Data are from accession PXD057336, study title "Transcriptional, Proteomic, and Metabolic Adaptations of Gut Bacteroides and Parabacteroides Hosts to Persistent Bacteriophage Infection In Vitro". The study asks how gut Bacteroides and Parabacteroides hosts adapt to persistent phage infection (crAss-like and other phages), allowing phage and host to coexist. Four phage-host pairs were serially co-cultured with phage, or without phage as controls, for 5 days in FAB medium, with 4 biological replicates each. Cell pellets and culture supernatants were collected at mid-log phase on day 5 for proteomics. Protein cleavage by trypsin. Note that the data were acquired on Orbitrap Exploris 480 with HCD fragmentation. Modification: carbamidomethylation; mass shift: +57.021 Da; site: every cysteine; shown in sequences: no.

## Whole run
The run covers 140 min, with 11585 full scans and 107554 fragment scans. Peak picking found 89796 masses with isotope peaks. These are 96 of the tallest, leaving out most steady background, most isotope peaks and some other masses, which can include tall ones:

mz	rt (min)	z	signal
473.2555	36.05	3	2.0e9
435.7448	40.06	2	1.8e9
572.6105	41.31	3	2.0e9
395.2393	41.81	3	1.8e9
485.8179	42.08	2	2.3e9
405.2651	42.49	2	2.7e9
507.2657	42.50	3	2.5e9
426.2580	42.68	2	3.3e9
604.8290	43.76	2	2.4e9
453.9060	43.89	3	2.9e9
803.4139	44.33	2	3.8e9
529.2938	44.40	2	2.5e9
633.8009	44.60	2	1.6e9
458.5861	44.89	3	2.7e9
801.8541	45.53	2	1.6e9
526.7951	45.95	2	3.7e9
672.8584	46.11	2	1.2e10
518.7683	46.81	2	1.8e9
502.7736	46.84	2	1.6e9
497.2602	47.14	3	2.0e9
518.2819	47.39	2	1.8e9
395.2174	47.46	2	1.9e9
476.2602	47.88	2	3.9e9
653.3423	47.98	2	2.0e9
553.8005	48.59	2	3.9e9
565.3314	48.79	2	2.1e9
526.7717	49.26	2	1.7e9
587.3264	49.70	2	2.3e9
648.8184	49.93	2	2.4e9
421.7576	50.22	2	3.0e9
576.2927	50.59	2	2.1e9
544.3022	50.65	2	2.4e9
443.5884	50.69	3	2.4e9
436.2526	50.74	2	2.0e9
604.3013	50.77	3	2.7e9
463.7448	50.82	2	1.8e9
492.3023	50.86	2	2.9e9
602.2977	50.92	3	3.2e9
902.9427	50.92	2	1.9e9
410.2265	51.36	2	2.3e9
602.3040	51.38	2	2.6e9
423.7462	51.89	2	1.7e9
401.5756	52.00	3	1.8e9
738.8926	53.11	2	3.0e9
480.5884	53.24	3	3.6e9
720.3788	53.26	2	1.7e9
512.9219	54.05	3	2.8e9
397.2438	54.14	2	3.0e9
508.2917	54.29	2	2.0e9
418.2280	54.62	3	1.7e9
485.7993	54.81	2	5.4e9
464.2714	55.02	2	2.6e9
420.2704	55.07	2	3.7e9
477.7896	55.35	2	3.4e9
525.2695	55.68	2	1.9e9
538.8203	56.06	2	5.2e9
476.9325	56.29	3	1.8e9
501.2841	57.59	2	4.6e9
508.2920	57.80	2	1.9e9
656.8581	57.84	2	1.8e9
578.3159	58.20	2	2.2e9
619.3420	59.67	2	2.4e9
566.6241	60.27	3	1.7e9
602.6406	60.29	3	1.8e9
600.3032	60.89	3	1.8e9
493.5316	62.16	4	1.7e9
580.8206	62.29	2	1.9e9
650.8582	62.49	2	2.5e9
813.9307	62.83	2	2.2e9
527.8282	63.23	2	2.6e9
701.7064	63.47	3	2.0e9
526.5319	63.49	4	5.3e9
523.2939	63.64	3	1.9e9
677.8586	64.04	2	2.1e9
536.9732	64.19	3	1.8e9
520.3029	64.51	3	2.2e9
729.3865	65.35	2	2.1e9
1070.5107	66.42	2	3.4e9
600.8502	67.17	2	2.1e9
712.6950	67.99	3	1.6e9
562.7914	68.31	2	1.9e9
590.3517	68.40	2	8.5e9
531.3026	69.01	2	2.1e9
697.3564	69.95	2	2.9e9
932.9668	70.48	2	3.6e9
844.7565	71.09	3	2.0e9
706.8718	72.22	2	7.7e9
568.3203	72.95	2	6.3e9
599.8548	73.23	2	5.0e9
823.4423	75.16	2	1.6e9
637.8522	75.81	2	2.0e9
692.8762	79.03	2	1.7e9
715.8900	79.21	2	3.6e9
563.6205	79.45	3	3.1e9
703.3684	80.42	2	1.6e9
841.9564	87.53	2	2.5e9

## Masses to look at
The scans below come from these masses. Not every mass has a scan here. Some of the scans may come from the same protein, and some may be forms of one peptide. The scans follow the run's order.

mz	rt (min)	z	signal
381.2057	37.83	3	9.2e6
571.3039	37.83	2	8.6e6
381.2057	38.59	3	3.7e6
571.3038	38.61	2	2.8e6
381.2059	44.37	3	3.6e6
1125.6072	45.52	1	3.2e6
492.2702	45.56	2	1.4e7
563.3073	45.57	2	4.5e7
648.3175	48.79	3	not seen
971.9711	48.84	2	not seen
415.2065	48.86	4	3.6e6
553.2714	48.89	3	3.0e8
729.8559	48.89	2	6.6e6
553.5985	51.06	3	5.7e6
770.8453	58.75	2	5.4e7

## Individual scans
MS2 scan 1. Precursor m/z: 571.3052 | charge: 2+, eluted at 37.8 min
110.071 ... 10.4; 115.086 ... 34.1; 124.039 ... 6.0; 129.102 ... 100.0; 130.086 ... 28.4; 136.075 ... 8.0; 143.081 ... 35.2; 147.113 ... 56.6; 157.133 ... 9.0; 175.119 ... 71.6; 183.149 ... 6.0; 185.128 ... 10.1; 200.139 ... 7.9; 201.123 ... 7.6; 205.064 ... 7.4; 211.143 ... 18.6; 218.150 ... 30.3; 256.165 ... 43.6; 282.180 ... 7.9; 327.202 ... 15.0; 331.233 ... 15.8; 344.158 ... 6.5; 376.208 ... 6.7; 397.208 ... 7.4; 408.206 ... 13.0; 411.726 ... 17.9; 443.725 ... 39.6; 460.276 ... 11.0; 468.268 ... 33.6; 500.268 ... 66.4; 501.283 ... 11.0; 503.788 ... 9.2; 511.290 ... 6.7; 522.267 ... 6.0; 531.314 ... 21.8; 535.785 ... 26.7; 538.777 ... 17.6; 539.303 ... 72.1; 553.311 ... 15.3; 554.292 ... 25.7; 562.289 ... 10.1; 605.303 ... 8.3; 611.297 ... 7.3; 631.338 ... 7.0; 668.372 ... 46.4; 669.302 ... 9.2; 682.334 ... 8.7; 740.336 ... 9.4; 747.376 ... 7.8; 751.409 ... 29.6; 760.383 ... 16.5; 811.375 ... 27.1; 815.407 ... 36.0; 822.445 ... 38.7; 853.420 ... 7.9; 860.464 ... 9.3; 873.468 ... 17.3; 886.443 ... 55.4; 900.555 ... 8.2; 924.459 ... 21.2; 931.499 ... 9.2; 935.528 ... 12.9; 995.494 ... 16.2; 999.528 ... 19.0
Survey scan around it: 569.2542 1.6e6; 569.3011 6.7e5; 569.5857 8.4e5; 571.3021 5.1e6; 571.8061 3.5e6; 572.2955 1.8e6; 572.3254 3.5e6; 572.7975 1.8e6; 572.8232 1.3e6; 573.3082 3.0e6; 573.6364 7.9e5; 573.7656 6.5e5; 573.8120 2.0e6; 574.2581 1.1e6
Matched peaks: 147.113 (y1+) | 218.150 (y2+) | 331.233 (y3+) | 460.276 (y4+) | 531.314 (y5+) | 668.372 (y6+) | 815.407 (y7+) | 408.206 (y7++) | 886.443 (y8+) | 443.725 (y8++) | 999.528 (y9+) | 500.268 (y9++) | 535.785 (y10++) | 143.081 (b2+) | 256.165 (b3+) | 327.202 (b4+) | 611.297 (b6+) | 682.334 (b7+) | 811.375 (b8+) | 924.459 (b9+) | 995.494 (b10+) | 129.102 (y1-H2O+) | 130.086 (y1-NH3+) | 200.139 (y2-H2O+) | 201.123 (y2-NH3+) | 751.409 (y7-CH4SO+) | 376.208 (y7-CH4SO++) | 822.445 (y8-CH4SO+) | 411.726 (y8-CH4SO++) | 935.528 (y9-CH4SO+) | 468.268 (y9-CH4SO++) | 503.788 (y10-CH4SO++) | 747.376 (b8-CH4SO+) | 860.464 (b9-CH4SO+) | 931.499 (b10-CH4SO+) | 115.086 (a2+) | 539.303 (p-CH4SO++) | 157.133 (int(AL-CO)) | 185.128 (int(AL)) | 110.071 (immonium H)
Plausible peptides:
#1 AALAM[+15.9949]HAELAK (prob. 0.99)
Source protein: Acetyl-CoA hydrolase/transferase family protein (DWZ95_07395, A0A415AT99, Bacteroides intestinalis)

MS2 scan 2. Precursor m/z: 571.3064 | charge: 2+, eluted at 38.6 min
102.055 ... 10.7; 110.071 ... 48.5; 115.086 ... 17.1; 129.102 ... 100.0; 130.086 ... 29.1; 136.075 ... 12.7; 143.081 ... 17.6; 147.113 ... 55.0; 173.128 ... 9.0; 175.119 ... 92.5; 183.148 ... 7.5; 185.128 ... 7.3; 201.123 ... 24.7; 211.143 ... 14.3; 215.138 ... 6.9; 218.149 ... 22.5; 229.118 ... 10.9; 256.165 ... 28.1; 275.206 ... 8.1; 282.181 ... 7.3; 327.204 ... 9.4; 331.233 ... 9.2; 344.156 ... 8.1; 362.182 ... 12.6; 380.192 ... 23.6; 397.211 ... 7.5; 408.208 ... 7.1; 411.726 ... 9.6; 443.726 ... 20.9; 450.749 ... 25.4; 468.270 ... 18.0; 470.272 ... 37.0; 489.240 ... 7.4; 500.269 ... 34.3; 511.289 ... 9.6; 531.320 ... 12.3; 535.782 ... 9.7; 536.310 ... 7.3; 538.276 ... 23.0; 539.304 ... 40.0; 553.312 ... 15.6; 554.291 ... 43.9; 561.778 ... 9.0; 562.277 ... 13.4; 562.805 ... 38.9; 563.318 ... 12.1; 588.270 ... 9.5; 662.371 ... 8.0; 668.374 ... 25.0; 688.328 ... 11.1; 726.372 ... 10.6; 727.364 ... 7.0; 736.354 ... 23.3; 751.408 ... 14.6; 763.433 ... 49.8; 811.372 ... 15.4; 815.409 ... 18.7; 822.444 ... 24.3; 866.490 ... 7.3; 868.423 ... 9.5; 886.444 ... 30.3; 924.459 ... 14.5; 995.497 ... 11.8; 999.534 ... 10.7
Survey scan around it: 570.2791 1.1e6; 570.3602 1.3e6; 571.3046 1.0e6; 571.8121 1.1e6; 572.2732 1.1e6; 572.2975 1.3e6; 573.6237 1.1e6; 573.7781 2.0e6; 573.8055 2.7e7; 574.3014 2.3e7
The same precursor as scan 1. Recurring here: that scan's y6+, y7+, y7++, y8+, y8++, y9+, y9++ and y10++.
Matched peaks: 147.113 (y1+) | 218.149 (y2+) | 331.233 (y3+) | 668.374 (y6+) | 815.409 (y7+) | 408.208 (y7++) | 886.444 (y8+) | 443.726 (y8++) | 999.534 (y9+) | 500.269 (y9++) | 535.782 (y10++) | 143.081 (b2+) | 256.165 (b3+) | 327.204 (b4+) | 811.372 (b8+) | 924.459 (b9+) | 995.497 (b10+) | 129.102 (y1-H2O+) | 130.086 (y1-NH3+) | 201.123 (y2-NH3+) | 751.408 (y7-CH4SO+) | 822.444 (y8-CH4SO+) | 411.726 (y8-CH4SO++) | 468.270 (y9-CH4SO++) | 115.086 (a2+) | 539.304 (p-CH4SO++) | 102.055 (immonium E) | 110.071 (immonium H)
Plausible peptides:
#1 AALAM[+15.9949]HAELAK (prob. 0.99)
Source protein: Acetyl-CoA hydrolase/transferase family protein (DWZ95_07395, A0A415AT99, Bacteroides intestinalis)

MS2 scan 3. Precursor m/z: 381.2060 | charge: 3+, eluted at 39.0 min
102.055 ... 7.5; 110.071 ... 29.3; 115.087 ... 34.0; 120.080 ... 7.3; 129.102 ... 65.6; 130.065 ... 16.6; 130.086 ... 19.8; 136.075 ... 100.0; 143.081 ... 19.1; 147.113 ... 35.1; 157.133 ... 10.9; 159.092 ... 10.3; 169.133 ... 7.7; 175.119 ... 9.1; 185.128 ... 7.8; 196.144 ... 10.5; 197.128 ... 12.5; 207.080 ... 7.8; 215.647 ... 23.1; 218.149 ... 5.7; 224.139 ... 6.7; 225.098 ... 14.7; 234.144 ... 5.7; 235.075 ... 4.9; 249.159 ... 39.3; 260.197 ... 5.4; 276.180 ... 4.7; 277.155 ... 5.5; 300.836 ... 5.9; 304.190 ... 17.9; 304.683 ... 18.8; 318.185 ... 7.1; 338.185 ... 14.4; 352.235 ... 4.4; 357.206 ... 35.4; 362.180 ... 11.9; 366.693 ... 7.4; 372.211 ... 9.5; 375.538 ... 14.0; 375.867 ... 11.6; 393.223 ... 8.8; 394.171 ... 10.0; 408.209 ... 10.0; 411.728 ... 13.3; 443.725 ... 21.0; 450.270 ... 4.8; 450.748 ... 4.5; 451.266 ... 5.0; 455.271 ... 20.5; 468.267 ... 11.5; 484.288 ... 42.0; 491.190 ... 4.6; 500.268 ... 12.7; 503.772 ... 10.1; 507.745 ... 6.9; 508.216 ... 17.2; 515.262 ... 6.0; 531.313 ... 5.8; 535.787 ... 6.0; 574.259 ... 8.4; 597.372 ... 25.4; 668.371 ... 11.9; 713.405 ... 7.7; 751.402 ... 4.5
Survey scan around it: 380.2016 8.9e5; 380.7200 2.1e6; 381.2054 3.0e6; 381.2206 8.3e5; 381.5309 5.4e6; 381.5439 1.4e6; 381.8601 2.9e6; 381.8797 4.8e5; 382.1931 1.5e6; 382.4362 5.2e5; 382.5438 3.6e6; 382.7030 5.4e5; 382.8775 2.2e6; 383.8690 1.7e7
The same neutral mass as scan 1, at another charge. Shared peaks include that scan's y1+, y2+, y5+, y6+, y7++, y8++, y9++ and y10++.
Matched peaks: 147.113 (y1+) | 218.149 (y2+) | 531.313 (y5+) | 668.371 (y6+) | 408.209 (y7++) | 443.725 (y8++) | 500.268 (y9++) | 535.787 (y10++) | 143.081 (b2+) | 129.102 (y1-H2O+) | 130.086 (y1-NH3+) | 411.728 (y8-CH4SO++) | 468.267 (y9-CH4SO++) | 115.087 (a2+) | 102.055 (immonium E) | 110.071 (immonium H)
Plausible peptides:
#1 AALAM[+15.9949]HAELAK (prob. 0.99)
Source protein: Acetyl-CoA hydrolase/transferase family protein (DWZ95_07395, A0A415AT99, Bacteroides intestinalis)

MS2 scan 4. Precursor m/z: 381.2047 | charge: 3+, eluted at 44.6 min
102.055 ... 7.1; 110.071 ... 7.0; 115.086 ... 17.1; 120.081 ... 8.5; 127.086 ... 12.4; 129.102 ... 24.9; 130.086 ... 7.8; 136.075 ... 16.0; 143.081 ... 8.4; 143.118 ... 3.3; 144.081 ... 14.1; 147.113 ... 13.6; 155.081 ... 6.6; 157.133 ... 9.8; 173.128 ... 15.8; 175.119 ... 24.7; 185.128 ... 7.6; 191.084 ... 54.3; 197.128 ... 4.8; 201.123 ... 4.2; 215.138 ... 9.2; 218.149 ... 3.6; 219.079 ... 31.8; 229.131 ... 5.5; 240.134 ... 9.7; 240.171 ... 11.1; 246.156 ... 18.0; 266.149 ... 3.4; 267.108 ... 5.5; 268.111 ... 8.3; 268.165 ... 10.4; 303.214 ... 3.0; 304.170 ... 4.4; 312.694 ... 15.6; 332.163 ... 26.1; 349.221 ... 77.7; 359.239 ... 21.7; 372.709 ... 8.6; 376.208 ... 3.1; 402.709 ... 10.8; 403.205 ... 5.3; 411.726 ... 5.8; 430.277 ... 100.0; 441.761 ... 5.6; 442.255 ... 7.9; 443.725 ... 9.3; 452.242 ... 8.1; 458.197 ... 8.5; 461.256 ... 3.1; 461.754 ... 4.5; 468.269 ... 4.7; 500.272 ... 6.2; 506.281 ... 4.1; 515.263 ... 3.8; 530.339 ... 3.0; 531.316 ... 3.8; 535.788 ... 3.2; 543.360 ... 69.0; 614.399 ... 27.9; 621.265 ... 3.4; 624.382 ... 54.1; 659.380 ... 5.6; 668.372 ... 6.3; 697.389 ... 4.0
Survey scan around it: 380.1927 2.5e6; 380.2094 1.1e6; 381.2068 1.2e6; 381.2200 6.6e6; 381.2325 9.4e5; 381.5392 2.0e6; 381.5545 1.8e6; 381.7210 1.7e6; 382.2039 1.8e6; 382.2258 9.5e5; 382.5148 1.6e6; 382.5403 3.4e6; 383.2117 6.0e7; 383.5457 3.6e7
The same neutral mass as scan 1, at another charge, but 7 min later. Shared peaks include scan 1's b2+, y1+, y2+, y5+, y6+, y8++, y9++ and y10++.
Matched peaks: 147.113 (y1+) | 218.149 (y2+) | 531.316 (y5+) | 668.372 (y6+) | 443.725 (y8++) | 500.272 (y9++) | 535.788 (y10++) | 143.081 (b2+) | 129.102 (y1-H2O+) | 130.086 (y1-NH3+) | 201.123 (y2-NH3+) | 411.726 (y8-CH4SO++) | 468.269 (y9-CH4SO++) | 115.086 (a2+) | 102.055 (immonium E) | 110.071 (immonium H)
Plausible peptides:
#1 AALAM[+15.9949]HAELAK (prob. 0.90)
Source protein: Acetyl-CoA hydrolase/transferase family protein (DWZ95_07395, A0A415AT99, Bacteroides intestinalis)
Further peaks fit a co-eluting peptide: M[+15.9949]AIAIAR (2+), giving 175.119 (y1+) | 219.079 (b2+) | 246.156 (y2+) | 332.163 (b3+) | 359.239 (y3+) | 430.277 (y4+) | 543.360 (y5+) | 614.399 (y6+)

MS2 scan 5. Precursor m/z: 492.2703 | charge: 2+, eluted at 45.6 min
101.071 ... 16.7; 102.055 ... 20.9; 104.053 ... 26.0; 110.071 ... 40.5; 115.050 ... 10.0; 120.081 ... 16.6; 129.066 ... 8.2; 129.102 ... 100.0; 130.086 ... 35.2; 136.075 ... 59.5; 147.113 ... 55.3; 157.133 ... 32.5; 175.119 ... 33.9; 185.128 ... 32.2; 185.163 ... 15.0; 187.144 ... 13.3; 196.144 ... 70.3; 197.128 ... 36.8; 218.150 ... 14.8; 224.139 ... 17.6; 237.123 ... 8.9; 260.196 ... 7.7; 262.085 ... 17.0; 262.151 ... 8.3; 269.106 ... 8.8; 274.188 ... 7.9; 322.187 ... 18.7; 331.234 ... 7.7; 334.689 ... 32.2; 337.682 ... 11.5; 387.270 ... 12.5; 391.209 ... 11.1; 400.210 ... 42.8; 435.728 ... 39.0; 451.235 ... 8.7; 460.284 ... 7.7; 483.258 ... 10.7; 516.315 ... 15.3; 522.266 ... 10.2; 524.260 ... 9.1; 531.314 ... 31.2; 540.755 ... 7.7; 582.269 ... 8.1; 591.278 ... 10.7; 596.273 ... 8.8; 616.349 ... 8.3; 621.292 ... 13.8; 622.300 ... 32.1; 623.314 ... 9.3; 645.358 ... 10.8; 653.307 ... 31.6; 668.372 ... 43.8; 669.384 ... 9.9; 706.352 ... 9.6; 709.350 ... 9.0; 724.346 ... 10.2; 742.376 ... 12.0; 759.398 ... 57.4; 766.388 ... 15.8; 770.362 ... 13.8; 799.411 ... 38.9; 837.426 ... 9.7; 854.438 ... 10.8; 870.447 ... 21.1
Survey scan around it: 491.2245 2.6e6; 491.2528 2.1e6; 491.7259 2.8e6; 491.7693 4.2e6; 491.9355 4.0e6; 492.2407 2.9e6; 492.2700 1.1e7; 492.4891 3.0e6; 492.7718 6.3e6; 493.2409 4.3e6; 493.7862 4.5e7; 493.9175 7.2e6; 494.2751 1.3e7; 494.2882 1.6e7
Against scan 4, the neutral mass is about 158.07 Da lighter. The peaks in common include scan 4's y1+, y2+, y5+ and y6+.
Matched peaks: 147.113 (y1+) | 218.150 (y2+) | 331.234 (y3+) | 531.314 (y5+) | 668.372 (y6+) | 334.689 (y6++) | 799.411 (y7+) | 400.210 (y7++) | 870.447 (y8+) | 435.728 (y8++) | 185.128 (b2+) | 524.260 (b5+) | 653.307 (b6+) | 766.388 (b7+) | 837.426 (b8+) | 129.102 (y1-H2O+) | 130.086 (y1-NH3+) | 391.209 (y7-H2O++) | 157.133 (a2+) | 269.106 (int(MH)) | 102.055 (immonium E) | 104.053 (immonium M) | 110.071 (immonium H)
Plausible peptides:
#1 LAMHAELAK (prob. 0.99)
Source protein: Acetyl-CoA hydrolase/transferase family protein (DWZ95_07395, A0A415AT99, Bacteroides intestinalis)

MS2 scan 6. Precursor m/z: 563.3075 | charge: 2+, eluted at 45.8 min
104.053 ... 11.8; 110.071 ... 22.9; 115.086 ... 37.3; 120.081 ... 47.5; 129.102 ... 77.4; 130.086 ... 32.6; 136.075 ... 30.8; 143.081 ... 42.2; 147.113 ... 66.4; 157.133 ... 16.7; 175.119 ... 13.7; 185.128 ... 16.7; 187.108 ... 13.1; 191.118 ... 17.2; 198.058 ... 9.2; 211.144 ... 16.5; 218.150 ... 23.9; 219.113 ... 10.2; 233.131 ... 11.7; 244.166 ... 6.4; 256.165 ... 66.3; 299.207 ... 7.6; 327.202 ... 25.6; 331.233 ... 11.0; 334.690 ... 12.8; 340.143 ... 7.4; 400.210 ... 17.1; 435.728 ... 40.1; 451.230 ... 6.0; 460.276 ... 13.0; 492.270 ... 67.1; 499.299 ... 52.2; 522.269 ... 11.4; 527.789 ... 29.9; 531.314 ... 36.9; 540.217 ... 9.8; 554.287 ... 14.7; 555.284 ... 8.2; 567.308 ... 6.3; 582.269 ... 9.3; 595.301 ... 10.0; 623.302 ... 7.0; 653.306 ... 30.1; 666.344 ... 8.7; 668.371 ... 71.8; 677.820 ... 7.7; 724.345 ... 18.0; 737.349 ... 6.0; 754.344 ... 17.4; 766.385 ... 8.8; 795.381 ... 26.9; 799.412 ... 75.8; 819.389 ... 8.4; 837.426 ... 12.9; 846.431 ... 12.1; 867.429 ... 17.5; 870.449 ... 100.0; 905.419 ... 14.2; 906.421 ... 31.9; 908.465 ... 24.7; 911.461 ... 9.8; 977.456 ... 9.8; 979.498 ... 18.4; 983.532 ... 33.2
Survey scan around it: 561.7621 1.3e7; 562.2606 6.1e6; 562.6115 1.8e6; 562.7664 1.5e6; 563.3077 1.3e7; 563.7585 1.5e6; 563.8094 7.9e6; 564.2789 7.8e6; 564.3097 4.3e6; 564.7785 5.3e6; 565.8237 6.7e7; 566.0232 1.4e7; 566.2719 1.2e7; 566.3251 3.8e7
Against scan 4, the neutral mass is about 15.99 Da lighter. The peaks in common include that scan's b2+, y1+, y2+, y5+ and y6+. Shifted by that mass, divided by the ion's charge: scan 4's y8++ to 435.728, y9++ to 492.270, y10++ to 527.789.
Matched peaks: 147.113 (y1+) | 218.150 (y2+) | 331.233 (y3+) | 460.276 (y4+) | 531.314 (y5+) | 668.371 (y6+) | 334.690 (y6++) | 799.412 (y7+) | 400.210 (y7++) | 870.449 (y8+) | 435.728 (y8++) | 983.532 (y9+) | 492.270 (y9++) | 527.789 (y10++) | 143.081 (b2+) | 256.165 (b3+) | 327.202 (b4+) | 595.301 (b6+) | 666.344 (b7+) | 795.381 (b8+) | 908.465 (b9+) | 979.498 (b10+) | 129.102 (y1-H2O+) | 130.086 (y1-NH3+) | 115.086 (a2+) | 299.207 (a4+) | 567.308 (a6+) | 157.133 (int(AL-CO)) | 185.128 (int(AL)) | 340.143 (int(AMH)) | 451.230 (int(HAEL)) | 104.053 (immonium M) | 110.071 (immonium H)
Plausible peptides:
#1 AALAMHAELAK (prob. 0.99)
Source protein: Acetyl-CoA hydrolase/transferase family protein (DWZ95_07395, A0A415AT99, Bacteroides intestinalis)

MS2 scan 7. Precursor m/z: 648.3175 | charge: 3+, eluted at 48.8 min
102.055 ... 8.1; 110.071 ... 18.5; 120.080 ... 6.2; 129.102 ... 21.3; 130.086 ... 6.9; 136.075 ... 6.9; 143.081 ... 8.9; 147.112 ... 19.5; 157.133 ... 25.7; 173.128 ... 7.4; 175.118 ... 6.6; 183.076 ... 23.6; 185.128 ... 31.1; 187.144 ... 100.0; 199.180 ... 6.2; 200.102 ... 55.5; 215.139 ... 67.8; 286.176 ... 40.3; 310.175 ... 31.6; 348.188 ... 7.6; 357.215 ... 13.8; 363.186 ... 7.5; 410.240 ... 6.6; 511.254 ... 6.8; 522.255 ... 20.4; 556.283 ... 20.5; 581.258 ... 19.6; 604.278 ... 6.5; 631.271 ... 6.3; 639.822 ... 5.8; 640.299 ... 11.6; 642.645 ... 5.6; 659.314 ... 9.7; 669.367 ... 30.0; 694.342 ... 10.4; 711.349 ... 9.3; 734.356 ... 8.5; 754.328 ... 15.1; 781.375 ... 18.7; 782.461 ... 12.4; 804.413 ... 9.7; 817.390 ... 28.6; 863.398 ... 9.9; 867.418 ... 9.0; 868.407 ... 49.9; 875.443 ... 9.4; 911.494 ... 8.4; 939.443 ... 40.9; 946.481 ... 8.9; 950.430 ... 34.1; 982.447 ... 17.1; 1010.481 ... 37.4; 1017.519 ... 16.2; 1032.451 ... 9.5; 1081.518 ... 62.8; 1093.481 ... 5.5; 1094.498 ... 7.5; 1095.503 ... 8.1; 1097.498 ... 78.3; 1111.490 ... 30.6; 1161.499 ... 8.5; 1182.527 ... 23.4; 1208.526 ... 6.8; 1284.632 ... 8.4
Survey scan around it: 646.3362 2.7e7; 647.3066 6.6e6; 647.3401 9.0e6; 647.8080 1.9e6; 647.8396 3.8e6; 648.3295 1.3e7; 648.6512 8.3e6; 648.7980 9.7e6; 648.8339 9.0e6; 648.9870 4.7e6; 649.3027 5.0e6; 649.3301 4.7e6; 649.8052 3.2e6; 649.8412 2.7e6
Matched peaks: 147.112 (y1+) | 310.175 (y2+) | 522.255 (y4+) | 659.314 (y5+) | 1032.451 (y8+) | 1161.499 (y9+) | 581.258 (y9++) | 694.342 (y11++) | 556.283 (b5+) | 669.367 (b6+) | 911.494 (b8+) | 1284.632 (b11+) | 711.349 (b12++) | 817.390 (b14++) | 129.102 (y1-H2O+) | 130.086 (y1-NH3+) | 102.055 (a1+) | 642.645 (p-NH3+++) | 110.071 (immonium H) | 136.075 (immonium Y)
Plausible peptides:
#1 ERAQAIIENCVHPDYK (prob. 0.99)
Source protein: Acetyl-CoA hydrolase/transferase family protein (DWZ95_07395, A0A415AT99, Bacteroides intestinalis)
Further peaks fit a co-eluting peptide: TLAAASSLGM[+15.9949]TEK (2+), giving 215.139 (b2+) | 286.176 (b3+) | 357.215 (b4+) | 781.375 (y7+) | 868.407 (y8+) | 939.443 (y9+) | 1010.481 (y10+) | 1081.518 (y11+)

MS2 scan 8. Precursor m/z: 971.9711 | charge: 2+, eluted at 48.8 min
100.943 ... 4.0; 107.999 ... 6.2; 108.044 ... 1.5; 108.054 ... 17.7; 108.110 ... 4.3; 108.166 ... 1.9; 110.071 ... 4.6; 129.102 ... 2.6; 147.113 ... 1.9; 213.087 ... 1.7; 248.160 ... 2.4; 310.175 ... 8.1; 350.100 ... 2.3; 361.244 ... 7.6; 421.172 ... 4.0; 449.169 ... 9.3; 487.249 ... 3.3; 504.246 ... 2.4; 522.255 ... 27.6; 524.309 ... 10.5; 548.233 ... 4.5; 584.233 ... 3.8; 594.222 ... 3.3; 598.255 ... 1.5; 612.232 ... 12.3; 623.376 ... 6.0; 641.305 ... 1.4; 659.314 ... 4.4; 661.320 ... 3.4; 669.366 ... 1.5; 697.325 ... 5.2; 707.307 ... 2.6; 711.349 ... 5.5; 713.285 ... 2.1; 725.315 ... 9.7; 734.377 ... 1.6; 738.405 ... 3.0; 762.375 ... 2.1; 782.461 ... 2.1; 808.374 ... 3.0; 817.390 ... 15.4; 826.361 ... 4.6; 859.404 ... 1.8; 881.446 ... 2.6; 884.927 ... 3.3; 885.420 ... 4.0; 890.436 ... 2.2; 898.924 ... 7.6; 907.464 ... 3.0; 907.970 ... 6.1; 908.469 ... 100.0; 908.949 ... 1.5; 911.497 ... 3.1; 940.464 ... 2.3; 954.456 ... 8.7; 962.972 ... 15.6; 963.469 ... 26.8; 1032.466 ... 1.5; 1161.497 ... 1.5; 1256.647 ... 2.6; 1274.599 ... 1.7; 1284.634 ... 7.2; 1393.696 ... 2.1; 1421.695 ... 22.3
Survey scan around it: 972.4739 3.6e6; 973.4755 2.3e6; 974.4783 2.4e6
Same neutral mass as scan 7, at another charge and at about the same time. The peaks in common include that scan's b12++, b14++, y1+, y2+, y4+, y5+, y8+ and y9+.
Matched peaks: 147.113 (y1+) | 310.175 (y2+) | 522.255 (y4+) | 659.314 (y5+) | 1032.466 (y8+) | 1161.497 (y9+) | 1274.599 (y10+) | 907.464 (y15++) | 669.366 (b6+) | 782.461 (b7+) | 911.497 (b8+) | 1284.634 (b11+) | 1421.695 (b12+) | 711.349 (b12++) | 817.390 (b14++) | 898.924 (b15++) | 129.102 (y1-H2O+) | 504.246 (y4-H2O+) | 641.305 (y5-H2O+) | 808.374 (b14-H2O++) | 1256.647 (a11+) | 1393.696 (a12+) | 962.972 (p-H2O++) | 963.469 (p-NH3++) | 110.071 (immonium H) | 907.970 (y15++ M+1)
Plausible peptides:
#1 ERAQAIIENCVHPDYK (prob. 0.99)
Source protein: Acetyl-CoA hydrolase/transferase family protein (DWZ95_07395, A0A415AT99, Bacteroides intestinalis)

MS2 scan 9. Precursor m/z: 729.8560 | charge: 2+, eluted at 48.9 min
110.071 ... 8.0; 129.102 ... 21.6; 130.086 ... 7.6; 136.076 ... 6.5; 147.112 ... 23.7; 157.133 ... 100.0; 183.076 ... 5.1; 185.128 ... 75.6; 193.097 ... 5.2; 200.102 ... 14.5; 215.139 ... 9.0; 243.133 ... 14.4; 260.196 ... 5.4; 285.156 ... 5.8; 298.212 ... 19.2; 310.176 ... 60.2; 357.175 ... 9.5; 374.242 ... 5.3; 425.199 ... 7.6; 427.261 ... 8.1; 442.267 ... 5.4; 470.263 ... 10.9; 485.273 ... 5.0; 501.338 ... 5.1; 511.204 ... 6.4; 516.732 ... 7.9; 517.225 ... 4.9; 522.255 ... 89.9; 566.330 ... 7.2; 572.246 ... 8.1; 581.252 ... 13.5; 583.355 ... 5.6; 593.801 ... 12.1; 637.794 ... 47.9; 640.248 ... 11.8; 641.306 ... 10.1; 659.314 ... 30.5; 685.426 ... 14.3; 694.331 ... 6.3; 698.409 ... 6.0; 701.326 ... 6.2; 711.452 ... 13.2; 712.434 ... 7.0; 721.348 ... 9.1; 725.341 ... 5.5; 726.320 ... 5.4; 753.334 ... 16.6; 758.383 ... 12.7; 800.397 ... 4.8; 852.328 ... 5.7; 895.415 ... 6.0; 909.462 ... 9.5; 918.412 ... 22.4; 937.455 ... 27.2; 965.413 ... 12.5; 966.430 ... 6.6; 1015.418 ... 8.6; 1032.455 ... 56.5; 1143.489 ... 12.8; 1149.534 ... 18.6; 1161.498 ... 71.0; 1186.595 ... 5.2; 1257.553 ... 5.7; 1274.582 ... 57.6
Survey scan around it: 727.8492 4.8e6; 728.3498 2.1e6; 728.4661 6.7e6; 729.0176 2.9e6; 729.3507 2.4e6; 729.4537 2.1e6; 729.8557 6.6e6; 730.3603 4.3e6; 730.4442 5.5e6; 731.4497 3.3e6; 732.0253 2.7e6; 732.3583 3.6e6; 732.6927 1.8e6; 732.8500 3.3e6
Compared with scan 8, the neutral mass is about 484.23 Da lighter. Shared peaks include scan 8's y1+, y2+, y4+, y5+, y8+, y9+ and y10+. Shifted by that mass: scan 8's b11+ to 800.397 (b7+ here), b12+ to 937.455 (b8+ here).
Matched peaks: 147.112 (y1+) | 310.176 (y2+) | 425.199 (y3+) | 522.255 (y4+) | 659.314 (y5+) | 758.383 (y6+) | 918.412 (y7+) | 1032.455 (y8+) | 516.732 (y8++) | 1161.498 (y9+) | 581.252 (y9++) | 1274.582 (y10+) | 637.794 (y10++) | 694.331 (y11++) | 185.128 (b2+) | 298.212 (b3+) | 701.326 (b6+) | 800.397 (b7+) | 937.455 (b8+) | 1149.534 (b10+) | 129.102 (y1-H2O+) | 130.086 (y1-NH3+) | 641.306 (y5-H2O+) | 1143.489 (y9-H2O+) | 572.246 (y9-H2O++) | 1257.553 (y10-NH3+) | 157.133 (a2+) | 909.462 (a8+) | 721.348 (p-NH3++) | 215.139 (int(IE-CO)) | 243.133 (int(IE)) | 357.175 (int(IEN)) | 470.263 (int(IIEN)) | 511.204 (int(NCVH)) | 110.071 (immonium H) | 136.076 (immonium Y)
Plausible peptides:
#1 AIIENCVHPDYK (prob. 0.99)
Source protein: Acetyl-CoA hydrolase/transferase family protein (DWZ95_07395, A0A415AT99, Bacteroides intestinalis)

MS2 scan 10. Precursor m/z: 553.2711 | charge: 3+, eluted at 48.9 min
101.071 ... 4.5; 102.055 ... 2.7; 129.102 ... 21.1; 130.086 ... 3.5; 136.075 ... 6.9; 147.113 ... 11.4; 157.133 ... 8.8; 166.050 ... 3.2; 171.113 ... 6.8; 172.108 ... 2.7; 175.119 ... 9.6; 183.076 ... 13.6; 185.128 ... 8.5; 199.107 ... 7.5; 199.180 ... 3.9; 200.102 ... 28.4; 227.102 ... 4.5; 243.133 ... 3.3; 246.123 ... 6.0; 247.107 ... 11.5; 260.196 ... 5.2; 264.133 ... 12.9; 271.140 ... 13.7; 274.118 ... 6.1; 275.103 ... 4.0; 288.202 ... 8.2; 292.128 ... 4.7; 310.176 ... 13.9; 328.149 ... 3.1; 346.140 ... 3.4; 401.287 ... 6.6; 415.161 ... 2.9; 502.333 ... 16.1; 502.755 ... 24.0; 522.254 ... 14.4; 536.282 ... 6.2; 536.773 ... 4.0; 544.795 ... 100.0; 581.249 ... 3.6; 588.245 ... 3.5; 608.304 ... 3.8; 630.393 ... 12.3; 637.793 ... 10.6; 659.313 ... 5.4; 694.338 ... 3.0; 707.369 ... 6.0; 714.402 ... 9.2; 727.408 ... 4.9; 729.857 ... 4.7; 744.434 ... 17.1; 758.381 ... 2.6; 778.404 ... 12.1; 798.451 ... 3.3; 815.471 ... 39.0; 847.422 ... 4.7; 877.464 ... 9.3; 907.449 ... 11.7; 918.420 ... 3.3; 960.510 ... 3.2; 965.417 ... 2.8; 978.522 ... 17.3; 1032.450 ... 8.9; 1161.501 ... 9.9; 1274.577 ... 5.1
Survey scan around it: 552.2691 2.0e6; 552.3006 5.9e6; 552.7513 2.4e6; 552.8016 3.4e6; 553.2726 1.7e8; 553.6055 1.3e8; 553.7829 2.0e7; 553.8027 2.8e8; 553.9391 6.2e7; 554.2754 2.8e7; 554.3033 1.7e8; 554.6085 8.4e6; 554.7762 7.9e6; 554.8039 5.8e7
Relative to scan 9, the neutral mass is about 199.09 Da heavier. The two peak together, so the shorter may have broken off the longer in the ion source. Shared peaks include that scan's y6+, y7+, y8+, y9+, y9++, y10+, y10++ and y11++.
Matched peaks: 147.113 (y1+) | 310.176 (y2+) | 522.254 (y4+) | 659.313 (y5+) | 758.381 (y6+) | 918.420 (y7+) | 1032.450 (y8+) | 1161.501 (y9+) | 581.249 (y9++) | 1274.577 (y10+) | 637.793 (y10++) | 694.338 (y11++) | 729.857 (y12++) | 200.102 (b2+) | 271.140 (b3+) | 129.102 (y1-H2O+) | 130.086 (y1-NH3+) | 183.076 (b2-NH3+) | 608.304 (b11-H2O++) | 172.108 (a2+) | 101.071 (immonium Q) | 102.055 (immonium E) | 136.075 (immonium Y)
Plausible peptides:
#1 AQAIIENCVHPDYK (prob. 0.99)
Source protein: Acetyl-CoA hydrolase/transferase family protein (DWZ95_07395, A0A415AT99, Bacteroides intestinalis)
Further peaks fit a co-eluting peptide: QYANQTLLR (2+), giving 175.119 (y1+) | 288.202 (y2+) | 292.128 (b2+) | 401.287 (y3+) | 502.333 (y4+) | 630.393 (y5+) | 744.434 (y6+) | 815.471 (y7+)

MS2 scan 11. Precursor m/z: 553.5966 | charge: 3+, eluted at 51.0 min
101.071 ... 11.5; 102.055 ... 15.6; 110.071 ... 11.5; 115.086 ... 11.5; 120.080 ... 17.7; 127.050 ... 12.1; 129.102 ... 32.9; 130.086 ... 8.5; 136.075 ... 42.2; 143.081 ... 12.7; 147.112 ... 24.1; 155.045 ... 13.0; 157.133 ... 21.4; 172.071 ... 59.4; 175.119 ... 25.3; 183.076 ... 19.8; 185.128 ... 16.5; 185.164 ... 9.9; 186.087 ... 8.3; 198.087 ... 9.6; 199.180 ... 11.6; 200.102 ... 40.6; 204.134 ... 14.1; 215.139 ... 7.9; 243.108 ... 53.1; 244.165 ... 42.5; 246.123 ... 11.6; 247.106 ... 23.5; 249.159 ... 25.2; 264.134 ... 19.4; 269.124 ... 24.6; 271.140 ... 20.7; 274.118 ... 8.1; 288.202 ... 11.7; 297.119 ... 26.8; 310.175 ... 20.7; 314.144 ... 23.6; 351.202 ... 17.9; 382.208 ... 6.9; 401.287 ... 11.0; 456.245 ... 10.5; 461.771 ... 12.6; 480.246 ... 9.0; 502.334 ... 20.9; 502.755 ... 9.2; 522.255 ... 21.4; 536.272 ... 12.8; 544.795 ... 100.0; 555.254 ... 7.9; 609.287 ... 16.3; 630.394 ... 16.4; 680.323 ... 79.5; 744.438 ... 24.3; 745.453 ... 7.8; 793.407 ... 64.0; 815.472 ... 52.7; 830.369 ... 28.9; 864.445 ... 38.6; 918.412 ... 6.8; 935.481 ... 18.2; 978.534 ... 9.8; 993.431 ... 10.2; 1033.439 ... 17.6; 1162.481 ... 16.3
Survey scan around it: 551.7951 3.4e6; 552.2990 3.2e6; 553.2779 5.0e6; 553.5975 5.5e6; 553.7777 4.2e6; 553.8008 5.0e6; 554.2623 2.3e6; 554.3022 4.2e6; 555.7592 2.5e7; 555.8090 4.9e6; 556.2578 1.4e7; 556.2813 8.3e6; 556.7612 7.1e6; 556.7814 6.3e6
Relative to scan 10, the neutral mass is about 0.98 Da heavier. Recurring here: that scan's b2+, b3+, y1+, y2+, y4+ and y7+. Moved by the same mass: scan 10's y8+ to 1033.439, y9+ to 1162.481.
Matched peaks: 147.112 (y1+) | 310.175 (y2+) | 522.255 (y4+) | 918.412 (y7+) | 1033.439 (y8+) | 1162.481 (y9+) | 200.102 (b2+) | 271.140 (b3+) | 129.102 (y1-H2O+) | 130.086 (y1-NH3+) | 183.076 (b2-NH3+) | 609.287 (b11-NH3++) | 101.071 (immonium Q) | 102.055 (immonium E) | 110.071 (immonium H) | 136.075 (immonium Y)
Plausible peptides:
#1 AQAIIEN[+0.9840]CVHPDYK (prob. 0.99)
Source protein: Acetyl-CoA hydrolase/transferase family protein (DWZ95_07395, A0A415AT99, Bacteroides intestinalis)

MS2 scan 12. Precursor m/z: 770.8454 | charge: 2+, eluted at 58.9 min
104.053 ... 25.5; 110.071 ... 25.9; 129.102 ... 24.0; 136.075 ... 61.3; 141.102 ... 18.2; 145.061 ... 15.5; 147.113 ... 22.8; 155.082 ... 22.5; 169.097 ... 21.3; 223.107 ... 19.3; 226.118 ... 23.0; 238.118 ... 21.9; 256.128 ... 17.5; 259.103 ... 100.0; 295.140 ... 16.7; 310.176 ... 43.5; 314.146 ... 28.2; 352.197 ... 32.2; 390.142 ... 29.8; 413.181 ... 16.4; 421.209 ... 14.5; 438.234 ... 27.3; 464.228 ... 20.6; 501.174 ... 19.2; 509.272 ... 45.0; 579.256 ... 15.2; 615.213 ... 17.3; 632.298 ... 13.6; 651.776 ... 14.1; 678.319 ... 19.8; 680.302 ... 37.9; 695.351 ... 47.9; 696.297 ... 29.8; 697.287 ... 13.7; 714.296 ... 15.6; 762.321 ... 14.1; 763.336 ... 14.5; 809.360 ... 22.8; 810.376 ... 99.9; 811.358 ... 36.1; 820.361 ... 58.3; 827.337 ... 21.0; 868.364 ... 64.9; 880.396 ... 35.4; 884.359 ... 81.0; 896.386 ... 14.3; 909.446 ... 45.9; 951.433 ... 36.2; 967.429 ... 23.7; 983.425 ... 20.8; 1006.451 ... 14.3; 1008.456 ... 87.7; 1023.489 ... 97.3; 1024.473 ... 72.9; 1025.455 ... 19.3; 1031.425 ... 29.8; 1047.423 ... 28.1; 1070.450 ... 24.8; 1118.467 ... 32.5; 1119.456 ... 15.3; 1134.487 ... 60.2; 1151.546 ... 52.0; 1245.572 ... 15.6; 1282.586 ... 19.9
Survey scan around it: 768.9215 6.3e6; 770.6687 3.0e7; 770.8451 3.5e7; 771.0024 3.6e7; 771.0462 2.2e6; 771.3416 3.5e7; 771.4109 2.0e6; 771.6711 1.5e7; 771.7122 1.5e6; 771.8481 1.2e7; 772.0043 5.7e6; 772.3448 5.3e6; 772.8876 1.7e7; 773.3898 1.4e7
Matched peaks: 147.113 (y1+) | 310.176 (y2+) | 438.234 (y3+) | 509.272 (y4+) | 695.351 (y5+) | 810.376 (y6+) | 909.446 (y7+) | 1023.489 (y8+) | 1151.546 (y9+) | 1282.586 (y10+) | 145.061 (b2+) | 259.103 (b3+) | 390.142 (b4+) | 129.102 (y1-H2O+) | 421.209 (y3-NH3+) | 678.319 (y5-NH3+) | 501.174 (b5-NH3+) | 615.213 (b6-NH3+) | 104.053 (immonium M) | 136.075 (immonium Y)
Plausible peptides:
#1 SGNMQNVDWAQYK (prob. 0.99)
Source protein: Acetyl-CoA hydrolase/transferase family protein (DWZ95_07395, A0A415AT99, Bacteroides intestinalis)
Further peaks fit a co-eluting peptide: TLHPDNMAAGPASYGM[+15.9949]TDTMGR (3+), giving 352.197 (b3+) | 464.228 (y4+) | 579.256 (y5+) | 680.302 (y6+) | 809.360 (b7+) | 827.337 (y7+) | 880.396 (b8+) | 884.359 (y8+) | 951.433 (b9+) | 1008.456 (b10+) | 1047.423 (y9+)

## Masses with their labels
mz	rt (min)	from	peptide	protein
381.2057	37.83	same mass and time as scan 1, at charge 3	AALAM[+15.9949]HAELAK	Acetyl-CoA hydrolase/transferase family protein (A0A415AT99)
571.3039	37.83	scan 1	AALAM[+15.9949]HAELAK	Acetyl-CoA hydrolase/transferase family protein (A0A415AT99)
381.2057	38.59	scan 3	AALAM[+15.9949]HAELAK	Acetyl-CoA hydrolase/transferase family protein (A0A415AT99)
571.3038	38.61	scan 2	AALAM[+15.9949]HAELAK	Acetyl-CoA hydrolase/transferase family protein (A0A415AT99)
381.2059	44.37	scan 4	AALAM[+15.9949]HAELAK	Acetyl-CoA hydrolase/transferase family protein (A0A415AT99)
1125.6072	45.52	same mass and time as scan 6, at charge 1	AALAMHAELAK	Acetyl-CoA hydrolase/transferase family protein (A0A415AT99)
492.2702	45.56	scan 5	LAMHAELAK	Acetyl-CoA hydrolase/transferase family protein (A0A415AT99)
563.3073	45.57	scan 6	AALAMHAELAK	Acetyl-CoA hydrolase/transferase family protein (A0A415AT99)
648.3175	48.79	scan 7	ERAQAIIENCVHPDYK	Acetyl-CoA hydrolase/transferase family protein (A0A415AT99)
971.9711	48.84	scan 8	ERAQAIIENCVHPDYK	Acetyl-CoA hydrolase/transferase family protein (A0A415AT99)
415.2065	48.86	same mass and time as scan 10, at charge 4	AQAIIENCVHPDYK	Acetyl-CoA hydrolase/transferase family protein (A0A415AT99)
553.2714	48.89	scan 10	AQAIIENCVHPDYK	Acetyl-CoA hydrolase/transferase family protein (A0A415AT99)
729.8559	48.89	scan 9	AIIENCVHPDYK	Acetyl-CoA hydrolase/transferase family protein (A0A415AT99)
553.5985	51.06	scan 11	AQAIIEN[+0.9840]CVHPDYK	Acetyl-CoA hydrolase/transferase family protein (A0A415AT99)
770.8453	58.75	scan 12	SGNMQNVDWAQYK	Acetyl-CoA hydrolase/transferase family protein (A0A415AT99)

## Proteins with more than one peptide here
- Scans 1, 2, 3, 4, 5, 6, 7, 8, 9, 10, 11 and 12: 6 peptides of Acetyl-CoA hydrolase/transferase family protein (DWZ95_07395, A0A415AT99, Bacteroides intestinalis). These scans cover residues 438-453 and 475-498 of its 498 residues.